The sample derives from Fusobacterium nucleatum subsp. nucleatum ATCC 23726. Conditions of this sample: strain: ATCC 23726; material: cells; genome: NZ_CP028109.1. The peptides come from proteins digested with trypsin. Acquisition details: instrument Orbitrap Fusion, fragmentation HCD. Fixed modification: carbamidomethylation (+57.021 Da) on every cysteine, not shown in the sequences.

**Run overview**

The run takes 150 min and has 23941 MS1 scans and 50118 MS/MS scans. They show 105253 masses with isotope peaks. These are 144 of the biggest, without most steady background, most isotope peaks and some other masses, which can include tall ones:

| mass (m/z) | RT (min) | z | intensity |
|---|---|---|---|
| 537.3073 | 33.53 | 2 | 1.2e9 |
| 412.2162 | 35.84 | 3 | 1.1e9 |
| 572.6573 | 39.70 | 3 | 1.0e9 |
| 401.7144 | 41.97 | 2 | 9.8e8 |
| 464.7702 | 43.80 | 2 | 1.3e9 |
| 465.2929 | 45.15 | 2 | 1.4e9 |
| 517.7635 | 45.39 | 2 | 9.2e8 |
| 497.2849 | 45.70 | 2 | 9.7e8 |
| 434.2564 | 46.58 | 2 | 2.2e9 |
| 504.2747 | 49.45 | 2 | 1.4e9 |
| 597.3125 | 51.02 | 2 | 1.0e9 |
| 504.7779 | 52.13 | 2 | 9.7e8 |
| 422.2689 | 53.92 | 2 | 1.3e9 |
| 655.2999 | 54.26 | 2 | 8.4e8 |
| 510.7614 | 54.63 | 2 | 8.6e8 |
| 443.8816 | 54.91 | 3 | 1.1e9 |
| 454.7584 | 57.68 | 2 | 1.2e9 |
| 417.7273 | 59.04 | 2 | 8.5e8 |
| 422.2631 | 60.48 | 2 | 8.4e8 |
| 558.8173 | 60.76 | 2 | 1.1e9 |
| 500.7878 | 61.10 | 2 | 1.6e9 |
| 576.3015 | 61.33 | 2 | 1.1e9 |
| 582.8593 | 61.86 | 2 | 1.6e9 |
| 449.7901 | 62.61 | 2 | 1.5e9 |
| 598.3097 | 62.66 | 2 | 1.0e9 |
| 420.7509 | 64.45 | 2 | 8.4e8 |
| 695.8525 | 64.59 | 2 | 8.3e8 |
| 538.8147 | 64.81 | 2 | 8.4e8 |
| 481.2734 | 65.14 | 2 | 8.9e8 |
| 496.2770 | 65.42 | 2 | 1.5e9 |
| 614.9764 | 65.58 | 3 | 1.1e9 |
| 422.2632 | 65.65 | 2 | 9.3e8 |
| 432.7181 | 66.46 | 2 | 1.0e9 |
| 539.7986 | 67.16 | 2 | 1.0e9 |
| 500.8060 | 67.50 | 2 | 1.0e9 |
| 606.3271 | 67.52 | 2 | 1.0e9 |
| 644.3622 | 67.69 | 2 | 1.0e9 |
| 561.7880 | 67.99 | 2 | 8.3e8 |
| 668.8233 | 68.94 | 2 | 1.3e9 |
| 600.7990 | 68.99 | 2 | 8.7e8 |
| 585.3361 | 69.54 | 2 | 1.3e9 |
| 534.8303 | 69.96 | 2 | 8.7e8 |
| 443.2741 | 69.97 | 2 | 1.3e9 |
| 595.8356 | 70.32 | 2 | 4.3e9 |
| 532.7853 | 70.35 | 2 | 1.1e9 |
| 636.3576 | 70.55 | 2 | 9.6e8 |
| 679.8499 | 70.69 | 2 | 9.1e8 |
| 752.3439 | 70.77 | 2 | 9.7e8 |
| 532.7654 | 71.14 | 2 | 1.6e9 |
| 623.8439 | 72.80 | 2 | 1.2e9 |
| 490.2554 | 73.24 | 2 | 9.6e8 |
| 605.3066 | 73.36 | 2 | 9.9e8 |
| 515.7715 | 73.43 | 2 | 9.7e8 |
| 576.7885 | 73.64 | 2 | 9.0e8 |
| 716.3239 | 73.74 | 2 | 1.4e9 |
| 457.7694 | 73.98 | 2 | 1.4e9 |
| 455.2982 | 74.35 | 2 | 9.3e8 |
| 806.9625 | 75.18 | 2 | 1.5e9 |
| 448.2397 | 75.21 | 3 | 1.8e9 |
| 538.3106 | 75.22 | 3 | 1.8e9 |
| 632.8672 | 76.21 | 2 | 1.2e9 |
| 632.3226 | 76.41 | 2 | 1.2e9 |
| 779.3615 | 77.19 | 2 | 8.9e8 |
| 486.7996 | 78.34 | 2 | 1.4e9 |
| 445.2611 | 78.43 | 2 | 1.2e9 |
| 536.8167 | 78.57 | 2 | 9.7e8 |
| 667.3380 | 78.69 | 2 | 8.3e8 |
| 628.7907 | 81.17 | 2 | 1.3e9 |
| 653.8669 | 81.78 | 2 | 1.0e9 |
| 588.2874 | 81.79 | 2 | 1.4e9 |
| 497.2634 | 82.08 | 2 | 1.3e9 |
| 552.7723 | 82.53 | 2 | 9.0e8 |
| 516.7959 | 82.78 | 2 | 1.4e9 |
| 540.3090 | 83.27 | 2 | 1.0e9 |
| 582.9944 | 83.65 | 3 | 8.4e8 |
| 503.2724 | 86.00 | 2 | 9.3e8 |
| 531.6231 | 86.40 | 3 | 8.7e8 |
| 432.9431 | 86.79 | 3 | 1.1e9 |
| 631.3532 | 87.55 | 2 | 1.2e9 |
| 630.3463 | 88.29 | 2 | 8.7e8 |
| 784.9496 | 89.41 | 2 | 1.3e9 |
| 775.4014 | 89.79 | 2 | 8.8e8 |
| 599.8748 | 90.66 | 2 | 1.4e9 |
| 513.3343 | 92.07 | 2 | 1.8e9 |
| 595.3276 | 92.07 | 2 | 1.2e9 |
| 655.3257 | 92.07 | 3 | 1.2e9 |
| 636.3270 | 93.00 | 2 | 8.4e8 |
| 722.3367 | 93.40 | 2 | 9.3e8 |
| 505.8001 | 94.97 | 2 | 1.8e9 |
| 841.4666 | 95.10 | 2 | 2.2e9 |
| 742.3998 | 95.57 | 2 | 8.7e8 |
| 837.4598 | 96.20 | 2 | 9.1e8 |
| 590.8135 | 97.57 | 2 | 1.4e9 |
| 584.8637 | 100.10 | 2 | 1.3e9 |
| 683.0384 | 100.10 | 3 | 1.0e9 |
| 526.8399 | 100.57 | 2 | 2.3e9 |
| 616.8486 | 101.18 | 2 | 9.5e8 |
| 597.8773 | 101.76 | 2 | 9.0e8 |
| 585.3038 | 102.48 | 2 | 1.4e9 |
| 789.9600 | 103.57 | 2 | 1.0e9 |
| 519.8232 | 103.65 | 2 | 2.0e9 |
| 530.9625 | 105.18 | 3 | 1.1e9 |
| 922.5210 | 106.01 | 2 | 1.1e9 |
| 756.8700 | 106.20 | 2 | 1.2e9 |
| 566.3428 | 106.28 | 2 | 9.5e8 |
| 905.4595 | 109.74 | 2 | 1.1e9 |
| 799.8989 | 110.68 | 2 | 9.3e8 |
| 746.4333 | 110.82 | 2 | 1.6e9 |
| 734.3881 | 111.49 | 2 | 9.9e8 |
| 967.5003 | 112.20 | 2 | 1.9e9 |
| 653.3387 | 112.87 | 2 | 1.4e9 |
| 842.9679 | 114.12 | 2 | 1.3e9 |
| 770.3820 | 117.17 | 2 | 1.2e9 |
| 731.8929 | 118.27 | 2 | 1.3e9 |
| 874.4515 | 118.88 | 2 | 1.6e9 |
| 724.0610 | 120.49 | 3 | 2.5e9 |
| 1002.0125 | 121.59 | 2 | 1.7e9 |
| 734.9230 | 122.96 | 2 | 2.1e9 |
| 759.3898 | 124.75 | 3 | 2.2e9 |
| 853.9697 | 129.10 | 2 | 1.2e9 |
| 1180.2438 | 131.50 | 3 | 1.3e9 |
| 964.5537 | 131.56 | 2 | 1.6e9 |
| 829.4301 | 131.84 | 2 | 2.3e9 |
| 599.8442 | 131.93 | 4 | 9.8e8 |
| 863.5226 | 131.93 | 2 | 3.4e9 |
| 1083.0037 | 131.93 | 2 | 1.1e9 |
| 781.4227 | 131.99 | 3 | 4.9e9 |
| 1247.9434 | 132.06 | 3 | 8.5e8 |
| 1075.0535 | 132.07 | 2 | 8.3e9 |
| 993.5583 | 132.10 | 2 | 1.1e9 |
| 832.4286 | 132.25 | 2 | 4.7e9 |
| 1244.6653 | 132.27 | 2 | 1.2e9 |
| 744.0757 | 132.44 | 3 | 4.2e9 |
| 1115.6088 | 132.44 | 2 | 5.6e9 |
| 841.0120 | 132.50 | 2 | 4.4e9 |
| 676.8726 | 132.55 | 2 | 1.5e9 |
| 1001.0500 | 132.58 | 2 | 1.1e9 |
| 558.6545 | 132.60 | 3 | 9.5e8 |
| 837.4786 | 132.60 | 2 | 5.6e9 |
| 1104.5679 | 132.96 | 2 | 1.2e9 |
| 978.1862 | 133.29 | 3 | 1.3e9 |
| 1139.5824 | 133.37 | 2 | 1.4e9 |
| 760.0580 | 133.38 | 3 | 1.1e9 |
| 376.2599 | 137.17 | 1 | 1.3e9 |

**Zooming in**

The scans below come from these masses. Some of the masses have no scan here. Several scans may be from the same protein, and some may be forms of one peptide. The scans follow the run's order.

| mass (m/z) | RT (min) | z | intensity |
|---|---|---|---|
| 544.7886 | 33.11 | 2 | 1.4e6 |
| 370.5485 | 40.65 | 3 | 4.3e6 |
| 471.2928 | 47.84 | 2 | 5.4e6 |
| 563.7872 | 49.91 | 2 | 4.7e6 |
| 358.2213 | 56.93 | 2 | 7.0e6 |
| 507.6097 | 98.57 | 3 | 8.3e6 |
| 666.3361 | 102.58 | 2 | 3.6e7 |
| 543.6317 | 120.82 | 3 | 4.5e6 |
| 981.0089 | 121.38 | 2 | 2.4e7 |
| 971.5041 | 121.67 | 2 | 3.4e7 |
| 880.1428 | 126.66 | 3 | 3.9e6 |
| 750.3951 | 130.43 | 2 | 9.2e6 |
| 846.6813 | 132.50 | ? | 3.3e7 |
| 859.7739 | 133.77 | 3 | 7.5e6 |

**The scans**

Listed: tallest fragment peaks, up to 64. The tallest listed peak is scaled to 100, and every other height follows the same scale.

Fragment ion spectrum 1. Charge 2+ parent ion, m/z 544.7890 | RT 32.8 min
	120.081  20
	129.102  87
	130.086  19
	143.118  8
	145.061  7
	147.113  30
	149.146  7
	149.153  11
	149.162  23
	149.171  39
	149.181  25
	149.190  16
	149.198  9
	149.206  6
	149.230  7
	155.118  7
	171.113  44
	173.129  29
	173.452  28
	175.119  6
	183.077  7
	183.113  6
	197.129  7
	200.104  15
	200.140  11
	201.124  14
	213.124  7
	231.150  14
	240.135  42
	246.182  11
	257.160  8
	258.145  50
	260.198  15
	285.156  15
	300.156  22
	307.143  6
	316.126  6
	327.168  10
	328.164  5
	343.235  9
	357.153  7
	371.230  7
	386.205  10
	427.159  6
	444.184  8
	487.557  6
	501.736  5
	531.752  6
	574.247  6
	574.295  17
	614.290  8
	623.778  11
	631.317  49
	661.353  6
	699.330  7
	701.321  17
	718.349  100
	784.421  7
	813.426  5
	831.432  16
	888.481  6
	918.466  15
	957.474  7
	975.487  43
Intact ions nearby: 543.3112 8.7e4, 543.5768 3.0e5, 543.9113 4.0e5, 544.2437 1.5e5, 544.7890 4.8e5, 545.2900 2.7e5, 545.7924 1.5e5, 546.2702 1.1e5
Assignments: y1 147.113, y5 574.295, y6 631.317, y7 718.349, y8 831.432, y9 918.466, y10 975.487, b2 171.113, b3 258.145, b4 371.230, y1-18 129.102, y1-17 130.086, y2-18 257.160, y3-17 386.205, y6-17 614.290, y7-17 701.321, y8-18 813.426, y10-18 957.474, b3-18 240.135, a2 143.118, a4 343.235, int. GS 145.061, int. SL-28 173.129, int. SL-18 183.113, int. SL 201.124, int. SGGN 316.126, int. GGNQ 357.153
Possible peptides:
1. IGSLSGGNQQK	almost certain
From: Galactose/methyl galactoside import ATP-binding protein MglA (mglA, Q8REE1)

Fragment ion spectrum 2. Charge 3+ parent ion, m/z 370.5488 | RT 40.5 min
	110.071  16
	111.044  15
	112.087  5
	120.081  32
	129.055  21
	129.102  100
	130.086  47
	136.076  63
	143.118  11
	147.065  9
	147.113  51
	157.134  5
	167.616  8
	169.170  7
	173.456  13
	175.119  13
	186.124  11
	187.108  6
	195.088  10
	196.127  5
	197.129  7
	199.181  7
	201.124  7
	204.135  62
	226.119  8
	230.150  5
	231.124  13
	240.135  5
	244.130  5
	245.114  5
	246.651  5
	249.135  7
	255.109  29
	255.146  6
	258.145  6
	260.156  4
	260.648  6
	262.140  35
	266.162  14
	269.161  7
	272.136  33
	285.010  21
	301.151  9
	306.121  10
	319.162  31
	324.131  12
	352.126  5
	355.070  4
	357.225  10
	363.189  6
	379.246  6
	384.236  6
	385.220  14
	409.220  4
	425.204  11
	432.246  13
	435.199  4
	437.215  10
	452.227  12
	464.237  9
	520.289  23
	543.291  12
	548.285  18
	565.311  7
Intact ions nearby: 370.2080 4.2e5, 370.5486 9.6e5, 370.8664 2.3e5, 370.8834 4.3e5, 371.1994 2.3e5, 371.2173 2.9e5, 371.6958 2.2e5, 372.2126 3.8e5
Assignments: y1 147.113, y2 204.135, y3 319.162, y4 432.246, b2 266.162, b4 452.227, b5 565.311, y1-18 129.102, y1-17 130.086, y2-18 186.124, y2-17 187.108, y3-18 301.151, b2-17 249.135, b4-17 435.199, b5-17 548.285, int. HGE-18 306.121, int. HGE 324.131, int. HGEI 437.215, Imm-H 110.071
Possible peptides:
1. KHGEIILN(+0.98)GK	almost certain
From: Galactose/methyl galactoside import ATP-binding protein MglA (mglA, Q8REE1)

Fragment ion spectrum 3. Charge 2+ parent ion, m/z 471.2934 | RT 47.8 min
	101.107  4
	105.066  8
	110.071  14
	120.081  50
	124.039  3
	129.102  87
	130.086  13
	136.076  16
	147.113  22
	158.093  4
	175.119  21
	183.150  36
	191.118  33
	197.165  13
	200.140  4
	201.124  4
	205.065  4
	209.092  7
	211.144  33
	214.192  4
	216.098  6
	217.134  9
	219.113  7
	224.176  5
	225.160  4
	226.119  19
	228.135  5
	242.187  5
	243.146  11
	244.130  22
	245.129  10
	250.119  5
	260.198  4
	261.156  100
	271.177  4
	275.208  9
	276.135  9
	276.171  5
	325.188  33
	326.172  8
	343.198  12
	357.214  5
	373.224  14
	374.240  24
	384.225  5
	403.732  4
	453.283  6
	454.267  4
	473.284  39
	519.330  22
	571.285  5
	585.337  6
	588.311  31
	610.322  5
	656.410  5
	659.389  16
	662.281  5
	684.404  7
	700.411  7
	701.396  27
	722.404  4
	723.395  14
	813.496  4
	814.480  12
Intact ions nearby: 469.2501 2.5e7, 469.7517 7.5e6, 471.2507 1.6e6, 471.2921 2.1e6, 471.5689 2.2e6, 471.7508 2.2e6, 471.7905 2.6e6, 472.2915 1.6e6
Assignments: nothing assigned
Possible peptides: no confident match

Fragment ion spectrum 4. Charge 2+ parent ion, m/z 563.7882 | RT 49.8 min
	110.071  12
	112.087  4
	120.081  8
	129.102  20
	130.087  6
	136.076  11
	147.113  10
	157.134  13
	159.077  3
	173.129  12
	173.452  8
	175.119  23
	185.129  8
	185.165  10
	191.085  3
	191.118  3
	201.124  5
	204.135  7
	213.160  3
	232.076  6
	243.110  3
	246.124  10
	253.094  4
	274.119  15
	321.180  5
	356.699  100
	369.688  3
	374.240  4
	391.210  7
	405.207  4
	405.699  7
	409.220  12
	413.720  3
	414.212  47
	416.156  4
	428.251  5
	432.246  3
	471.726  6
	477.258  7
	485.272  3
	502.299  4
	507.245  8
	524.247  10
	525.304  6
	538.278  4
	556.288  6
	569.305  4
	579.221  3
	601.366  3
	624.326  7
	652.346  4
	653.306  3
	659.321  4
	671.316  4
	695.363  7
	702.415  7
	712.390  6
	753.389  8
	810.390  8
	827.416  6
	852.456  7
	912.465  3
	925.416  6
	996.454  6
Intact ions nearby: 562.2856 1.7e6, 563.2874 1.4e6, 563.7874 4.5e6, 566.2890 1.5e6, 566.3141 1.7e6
Assignments: nothing assigned
Possible peptides: unidentified

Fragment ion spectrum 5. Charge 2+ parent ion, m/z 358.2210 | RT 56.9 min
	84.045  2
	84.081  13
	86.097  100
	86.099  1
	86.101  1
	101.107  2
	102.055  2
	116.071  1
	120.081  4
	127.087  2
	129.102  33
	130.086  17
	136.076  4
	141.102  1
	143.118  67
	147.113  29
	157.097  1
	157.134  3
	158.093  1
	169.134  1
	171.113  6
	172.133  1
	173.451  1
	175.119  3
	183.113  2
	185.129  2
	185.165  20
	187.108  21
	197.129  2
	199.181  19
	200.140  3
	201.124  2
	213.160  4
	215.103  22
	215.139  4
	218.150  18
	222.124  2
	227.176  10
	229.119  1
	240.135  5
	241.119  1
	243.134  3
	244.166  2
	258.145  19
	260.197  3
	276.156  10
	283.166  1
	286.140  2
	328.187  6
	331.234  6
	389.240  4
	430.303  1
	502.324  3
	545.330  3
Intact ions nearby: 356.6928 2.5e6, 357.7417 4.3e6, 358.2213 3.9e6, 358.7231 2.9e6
Assignments: y1 147.113, y2 218.150, y3 331.234, y4 430.303, y5 545.330, b2 171.113, b3 286.140, y1-18 129.102, y1-17 130.086, y2-18 200.140, y2-17 201.124, a2 143.118, a3 258.145, int. LA-28 157.134, int. LA 185.129, int. VL-28 185.165, int. DV-28 187.108, int. VL 213.160, int. DV 215.103, int. ID 229.119, int. IDV 328.187, Imm-K-17 84.081, Imm-L/I 86.097, Imm-K 101.107
Possible peptides:
1. GIDVLAK	highly likely
From: Galactose/methyl galactoside import ATP-binding protein MglA (mglA, Q8REE1)

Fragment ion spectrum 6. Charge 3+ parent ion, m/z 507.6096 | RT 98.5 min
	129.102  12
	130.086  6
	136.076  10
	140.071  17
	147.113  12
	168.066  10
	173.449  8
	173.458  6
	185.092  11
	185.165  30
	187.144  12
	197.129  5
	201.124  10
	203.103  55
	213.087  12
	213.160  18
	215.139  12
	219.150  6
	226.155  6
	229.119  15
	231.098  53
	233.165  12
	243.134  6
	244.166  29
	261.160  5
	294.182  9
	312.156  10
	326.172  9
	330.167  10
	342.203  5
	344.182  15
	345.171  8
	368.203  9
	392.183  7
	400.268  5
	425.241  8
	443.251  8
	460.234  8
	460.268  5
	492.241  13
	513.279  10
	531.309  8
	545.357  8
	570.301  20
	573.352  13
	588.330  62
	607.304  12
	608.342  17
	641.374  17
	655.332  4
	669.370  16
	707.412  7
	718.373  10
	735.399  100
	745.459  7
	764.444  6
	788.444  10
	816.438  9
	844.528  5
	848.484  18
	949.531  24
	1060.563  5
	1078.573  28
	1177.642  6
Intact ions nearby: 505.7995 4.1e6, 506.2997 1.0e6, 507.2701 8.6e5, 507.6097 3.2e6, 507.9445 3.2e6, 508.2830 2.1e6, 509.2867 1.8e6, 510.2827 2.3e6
Assignments: y1 147.113, y2 244.166, y3 400.268, y4 531.309, y5 588.330, y6 735.399, y6^2 368.203, y7 848.484, y8 949.531, y9 1078.573, y10 1177.642, b2 231.098, b3 344.182, b4 443.251, y1-18 129.102, y1-17 130.086, y2-18 226.155, y6-17 718.373, y9-18 1060.563, b2-18 213.087, b3-18 326.172, b4-18 425.241, b6-18 655.332, a2 203.103, int. IV-28 185.165, int. TI-28 187.144, int. TI-18 197.129, int. VE-28 201.124, int. IV 213.160, int. TI 215.139, int. VE 229.119, int. IF-28 233.165, int. EI 243.134, int. IF 261.160, int. VET-18 312.156, int. VET 330.167, int. EIV 342.203, int. GMR 345.171, int. FGMR 492.241
Possible peptides:
1. TEIVETIFGMRPK	almost certain
From: Galactose/methyl galactoside import ATP-binding protein MglA (mglA, Q8REE1)

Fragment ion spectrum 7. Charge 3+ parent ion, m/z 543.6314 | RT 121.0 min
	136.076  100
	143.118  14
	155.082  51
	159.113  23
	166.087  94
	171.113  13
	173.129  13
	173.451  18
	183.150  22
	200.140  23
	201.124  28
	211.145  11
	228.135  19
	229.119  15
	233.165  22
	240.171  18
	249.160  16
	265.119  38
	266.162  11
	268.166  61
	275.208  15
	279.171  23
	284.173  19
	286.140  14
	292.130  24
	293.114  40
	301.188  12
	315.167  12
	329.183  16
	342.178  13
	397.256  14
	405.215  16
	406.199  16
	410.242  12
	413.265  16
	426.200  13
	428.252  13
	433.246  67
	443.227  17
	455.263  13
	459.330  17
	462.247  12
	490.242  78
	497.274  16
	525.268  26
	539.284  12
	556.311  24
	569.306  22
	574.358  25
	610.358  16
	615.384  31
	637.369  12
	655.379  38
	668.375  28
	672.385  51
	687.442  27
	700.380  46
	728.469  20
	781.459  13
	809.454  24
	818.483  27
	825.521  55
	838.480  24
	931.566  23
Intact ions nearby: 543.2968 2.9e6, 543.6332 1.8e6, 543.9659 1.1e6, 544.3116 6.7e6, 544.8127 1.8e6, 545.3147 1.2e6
Assignments: y2 275.208, y4 459.330, y5 574.358, y6 687.442, y7 818.483, y8 931.566, b2 293.114, b3 406.199, y5-17^2 279.171, a2 265.119, int. IYQ 405.215, int. DLAK 428.252, Imm-Y 136.076
Possible peptides:
1. YEIYQLMIDLAKK isolated at M+1	almost certain
From: Galactose/methyl galactoside import ATP-binding protein MglA (mglA, Q8REE1)

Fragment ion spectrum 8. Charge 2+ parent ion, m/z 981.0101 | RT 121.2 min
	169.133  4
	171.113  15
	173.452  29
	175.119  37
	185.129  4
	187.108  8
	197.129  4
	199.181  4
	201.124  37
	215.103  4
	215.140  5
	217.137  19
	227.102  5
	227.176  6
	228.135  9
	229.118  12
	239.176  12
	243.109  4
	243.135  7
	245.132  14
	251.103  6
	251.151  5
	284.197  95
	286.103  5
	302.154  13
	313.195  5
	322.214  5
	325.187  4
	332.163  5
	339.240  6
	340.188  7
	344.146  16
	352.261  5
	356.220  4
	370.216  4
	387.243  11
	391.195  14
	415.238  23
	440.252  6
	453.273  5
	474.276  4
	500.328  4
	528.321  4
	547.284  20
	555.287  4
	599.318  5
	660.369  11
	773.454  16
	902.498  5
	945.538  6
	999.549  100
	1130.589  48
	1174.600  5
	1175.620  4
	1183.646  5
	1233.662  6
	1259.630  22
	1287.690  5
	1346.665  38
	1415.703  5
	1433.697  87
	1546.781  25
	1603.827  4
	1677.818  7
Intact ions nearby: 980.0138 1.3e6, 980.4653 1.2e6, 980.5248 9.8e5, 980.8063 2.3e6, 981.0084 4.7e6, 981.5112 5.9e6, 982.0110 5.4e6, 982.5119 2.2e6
Assignments: y1 175.119, y3 391.195, y5 547.284, y6 660.369, y7 773.454, y8 902.498, y9 999.549, y10 1130.589, y11 1259.630, y12 1346.665, y13 1433.697, y14 1546.781, y15 1677.818, b2 171.113, b3 284.197, b4 415.238, b5 528.321, a4 387.243, a5 500.328, int. II-28 199.181, int. IS 201.124, int. EL-28 215.140, int. IM-28 217.137, int. PE 227.102, int. II 227.176, int. EL 243.135, int. IM 245.132, int. MIS 332.163, int. PEL 340.188, int. ELL 356.220, int. PELL 453.273
Possible peptides:
1. GIIMISSEMPELLGVTDR	almost certain
From: Galactose/methyl galactoside import ATP-binding protein MglA (mglA, Q8REE1)

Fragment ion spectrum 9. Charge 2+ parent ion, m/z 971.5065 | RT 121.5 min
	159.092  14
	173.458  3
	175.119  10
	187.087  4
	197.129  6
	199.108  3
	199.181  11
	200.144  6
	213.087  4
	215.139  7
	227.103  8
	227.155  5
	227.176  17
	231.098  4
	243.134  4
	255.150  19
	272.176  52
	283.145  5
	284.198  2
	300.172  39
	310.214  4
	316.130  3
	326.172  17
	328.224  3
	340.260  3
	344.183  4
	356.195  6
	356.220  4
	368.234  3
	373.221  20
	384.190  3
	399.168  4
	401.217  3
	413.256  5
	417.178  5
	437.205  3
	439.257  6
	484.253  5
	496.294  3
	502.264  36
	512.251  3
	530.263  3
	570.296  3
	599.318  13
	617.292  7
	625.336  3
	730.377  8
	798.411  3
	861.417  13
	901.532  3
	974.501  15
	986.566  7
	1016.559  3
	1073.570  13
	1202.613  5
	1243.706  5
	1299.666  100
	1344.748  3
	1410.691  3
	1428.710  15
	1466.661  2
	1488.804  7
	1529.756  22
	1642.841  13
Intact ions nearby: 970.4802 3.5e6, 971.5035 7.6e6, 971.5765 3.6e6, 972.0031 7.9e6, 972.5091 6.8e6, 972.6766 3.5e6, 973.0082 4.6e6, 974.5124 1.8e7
Assignments: y1 175.119, y3 373.221, y4 502.264, y5 617.292, y6 730.377, y7 861.417, y8 974.501, y9 1073.570, y10 1202.613, y11 1299.666, y12 1428.710, y13 1529.756, y14 1642.841, b2 300.172, b3 413.256, y3-17 356.195, y4-18 484.253, y12-18 1410.691, b4-18 496.294, b5-18 625.336, a2 272.176, int. LT-18 197.129, int. PT 199.108, int. LL-28 199.181, int. TE-18 213.087, int. LT 215.139, int. EP 227.103, int. LL 227.176, int. TE 231.098, int. LLT-18 310.214, int. PEV 326.172, int. LLT 328.224, int. LTE 344.183, int. PEVL 439.257, int. PEVLM 570.296, Imm-W 159.092
Possible peptides:
1. WLLTEPEVLMLDEPTR	almost certain
From: Galactose/methyl galactoside import ATP-binding protein MglA (mglA, Q8REE1)

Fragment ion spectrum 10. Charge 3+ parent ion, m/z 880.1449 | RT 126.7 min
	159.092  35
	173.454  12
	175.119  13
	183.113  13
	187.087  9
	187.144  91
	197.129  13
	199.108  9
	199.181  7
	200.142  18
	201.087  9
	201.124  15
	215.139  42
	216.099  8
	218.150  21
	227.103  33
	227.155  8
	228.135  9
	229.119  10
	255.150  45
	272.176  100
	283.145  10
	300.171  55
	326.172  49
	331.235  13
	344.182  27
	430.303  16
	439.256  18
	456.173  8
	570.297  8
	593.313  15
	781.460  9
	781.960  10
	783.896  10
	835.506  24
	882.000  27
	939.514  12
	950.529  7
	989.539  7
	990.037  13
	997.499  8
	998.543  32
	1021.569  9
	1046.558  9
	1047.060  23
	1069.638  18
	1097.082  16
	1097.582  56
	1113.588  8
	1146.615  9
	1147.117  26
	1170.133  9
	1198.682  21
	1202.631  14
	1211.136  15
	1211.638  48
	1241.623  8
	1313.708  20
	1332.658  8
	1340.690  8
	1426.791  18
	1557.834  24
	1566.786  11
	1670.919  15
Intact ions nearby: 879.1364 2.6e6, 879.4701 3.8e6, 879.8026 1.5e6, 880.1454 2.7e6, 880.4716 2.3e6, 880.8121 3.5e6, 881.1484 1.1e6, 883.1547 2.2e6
Against scan 9, the neutral mass is about 696.41 Da heavier. Shared peaks include that scan's b2. Shifted by that mass: scan 9's y3 to 1069.638 (y10 here), y4 to 1198.682 (y11 here), y5 to 1313.708 (y12 here), y6 to 1426.791 (y13 here), y7 to 1557.834 (y14 here).
Assignments: y2 218.150, y3 331.235, y4 430.303, y10 1069.638, y11 1198.682, y12 1313.708, y13 1426.791, y14 1557.834, y15 1670.919, y18^2 998.543, y20^2 1113.588, y21^2 1170.133, b2 300.171, b21^2 1211.136, y2-18 200.142, y2-17 201.124, y18-18^2 989.539, y18-17^2 990.037, b21-17^2 1202.631, a2 272.176, int. PEV 326.172, int. PEVL 439.256, int. PEVLM 570.297, Imm-W 159.092
Possible peptides:
1. WLLTEPEVLMLDEPTRGIDVLAK	almost certain
From: Galactose/methyl galactoside import ATP-binding protein MglA (mglA, Q8REE1)
Probable co-eluting peptide: TIEVTNTDAEGRLTLADALTYIVR, charge 3, m/z 879.14; its peaks: y1 175.119, b2 215.139, b3 344.182, y7 835.506, y8 950.529, y9 1021.569

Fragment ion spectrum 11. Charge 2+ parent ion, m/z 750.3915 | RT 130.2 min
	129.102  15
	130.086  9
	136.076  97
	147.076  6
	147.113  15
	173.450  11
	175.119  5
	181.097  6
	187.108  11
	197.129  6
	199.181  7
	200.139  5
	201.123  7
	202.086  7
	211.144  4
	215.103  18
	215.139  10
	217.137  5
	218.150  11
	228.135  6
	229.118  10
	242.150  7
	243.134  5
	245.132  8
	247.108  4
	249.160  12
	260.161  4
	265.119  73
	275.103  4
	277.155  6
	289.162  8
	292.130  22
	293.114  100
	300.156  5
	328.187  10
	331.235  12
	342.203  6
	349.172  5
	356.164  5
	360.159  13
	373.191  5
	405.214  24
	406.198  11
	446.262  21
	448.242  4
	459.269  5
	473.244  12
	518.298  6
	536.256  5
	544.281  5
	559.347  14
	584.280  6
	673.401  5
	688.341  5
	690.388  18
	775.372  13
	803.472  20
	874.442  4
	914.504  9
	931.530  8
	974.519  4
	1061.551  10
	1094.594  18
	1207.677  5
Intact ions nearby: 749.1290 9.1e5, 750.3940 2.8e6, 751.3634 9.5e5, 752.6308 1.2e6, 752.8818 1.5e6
Assignments: y1 147.113, y2 218.150, y3 331.235, y4 446.262, y5 559.347, y6 690.388, y7 803.472, y8 931.530, y9 1094.594, y10 1207.677, b2 293.114, b3 406.198, y1-18 129.102, y1-17 130.086, y2-18 200.139, y2-17 201.123, y8-17 914.504, b2-18 275.103, a2 265.119, int. EI-28 215.139, int. LM-28 217.137, int. ID 229.118, int. QL 242.150, int. EI 243.134, int. LM 245.132, int. IY-28 249.160, int. IY 277.155, int. YQ 292.130, int. DLA 300.156, int. IDL 342.203, int. MID 360.159, int. QLM 373.191, int. IYQ 405.214, int. LMID 473.244, int. IYQL 518.298, int. YQLM 536.256, Imm-Y 136.076
Possible peptides:
1. YEIYQLMIDLAK	almost certain
From: Galactose/methyl galactoside import ATP-binding protein MglA (mglA, Q8REE1)

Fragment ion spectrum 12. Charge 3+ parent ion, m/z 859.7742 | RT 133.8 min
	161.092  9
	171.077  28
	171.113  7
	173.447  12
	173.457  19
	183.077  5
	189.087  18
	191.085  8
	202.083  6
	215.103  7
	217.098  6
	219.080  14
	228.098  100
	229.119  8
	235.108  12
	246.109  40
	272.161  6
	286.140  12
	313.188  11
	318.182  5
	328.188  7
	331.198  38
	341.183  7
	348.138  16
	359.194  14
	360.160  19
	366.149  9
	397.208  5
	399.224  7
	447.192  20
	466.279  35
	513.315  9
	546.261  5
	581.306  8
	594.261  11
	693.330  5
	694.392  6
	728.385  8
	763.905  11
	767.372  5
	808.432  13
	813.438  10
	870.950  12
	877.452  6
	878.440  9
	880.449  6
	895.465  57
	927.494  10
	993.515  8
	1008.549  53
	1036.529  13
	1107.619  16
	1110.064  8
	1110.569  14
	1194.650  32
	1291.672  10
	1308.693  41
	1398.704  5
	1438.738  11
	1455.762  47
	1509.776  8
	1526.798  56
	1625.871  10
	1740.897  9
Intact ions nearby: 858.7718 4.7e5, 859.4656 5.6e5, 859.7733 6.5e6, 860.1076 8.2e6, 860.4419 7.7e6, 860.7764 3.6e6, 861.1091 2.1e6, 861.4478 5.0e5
Assignments: y3 466.279, y4 581.306, y5 694.392, y6 808.432, y7 895.465, y8 1008.549, y9 1107.619, y10 1194.650, y11 1308.693, y12 1455.762, y12^2 728.385, y13 1526.798, y13^2 763.905, y14 1625.871, y14^2 813.438, y15 1740.897, y15^2 870.950, y16^2 927.494, y18^2 1036.529, y19^2 1110.064, b2 189.087, b3 246.109, b4 359.194, y7-18 877.452, y7-17 878.440, y11-17 1291.672, y12-17 1438.738, y13-17 1509.776, b2-18 171.077, b3-18 228.098, b4-18 341.183, a2 161.092, a4 331.198, int. GI 171.113, int. SM-28 191.085, int. NS 202.083, int. DV 215.103, int. FS-18 217.098, int. SM 219.080, int. LD 229.119, int. FS 235.108, int. TGI 272.161, int. DVA 286.140, int. GIF 318.182, int. LDV 328.188, int. FSM-18 348.138, int. MLD 360.160, int. FSM 366.149, int. LDVA 399.224, int. SMLD 447.192, y19^2 iso1 1110.569
Possible peptides:
1. STGIFSMLDVAFNSVISNLDRYK	almost certain
From: Galactose/methyl galactoside import ATP-binding protein MglA (mglA, Q8REE1)

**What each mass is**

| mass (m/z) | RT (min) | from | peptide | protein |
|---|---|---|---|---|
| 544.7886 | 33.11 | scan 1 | IGSLSGGNQQK | mglA |
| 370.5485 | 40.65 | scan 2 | KHGEIILN(+0.98)GK | mglA |
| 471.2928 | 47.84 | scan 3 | unknown | - |
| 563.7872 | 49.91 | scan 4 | unknown | - |
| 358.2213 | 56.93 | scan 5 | GIDVLAK | mglA |
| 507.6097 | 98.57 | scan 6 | TEIVETIFGMRPK | mglA |
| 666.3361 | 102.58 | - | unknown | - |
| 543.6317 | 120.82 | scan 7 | YEIYQLMIDLAKK isolated at M+1 | mglA |
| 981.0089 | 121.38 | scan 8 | GIIMISSEMPELLGVTDR | mglA |
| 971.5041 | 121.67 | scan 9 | WLLTEPEVLMLDEPTR | mglA |
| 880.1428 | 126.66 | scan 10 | WLLTEPEVLMLDEPTRGIDVLAK | mglA |
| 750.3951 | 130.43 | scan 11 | YEIYQLMIDLAK | mglA |
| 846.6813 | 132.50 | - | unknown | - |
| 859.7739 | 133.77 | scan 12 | STGIFSMLDVAFNSVISNLDRYK | mglA |

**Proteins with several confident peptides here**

- Scans 1, 2, 5, 6, 7, 8, 9, 10, 11 and 12: 10 peptides of Galactose/methyl galactoside import ATP-binding protein MglA (mglA, Q8REE1). These scans cover residues 297-319, 343-365, 398-408, 414-449 and 452-469 of its 500 residues.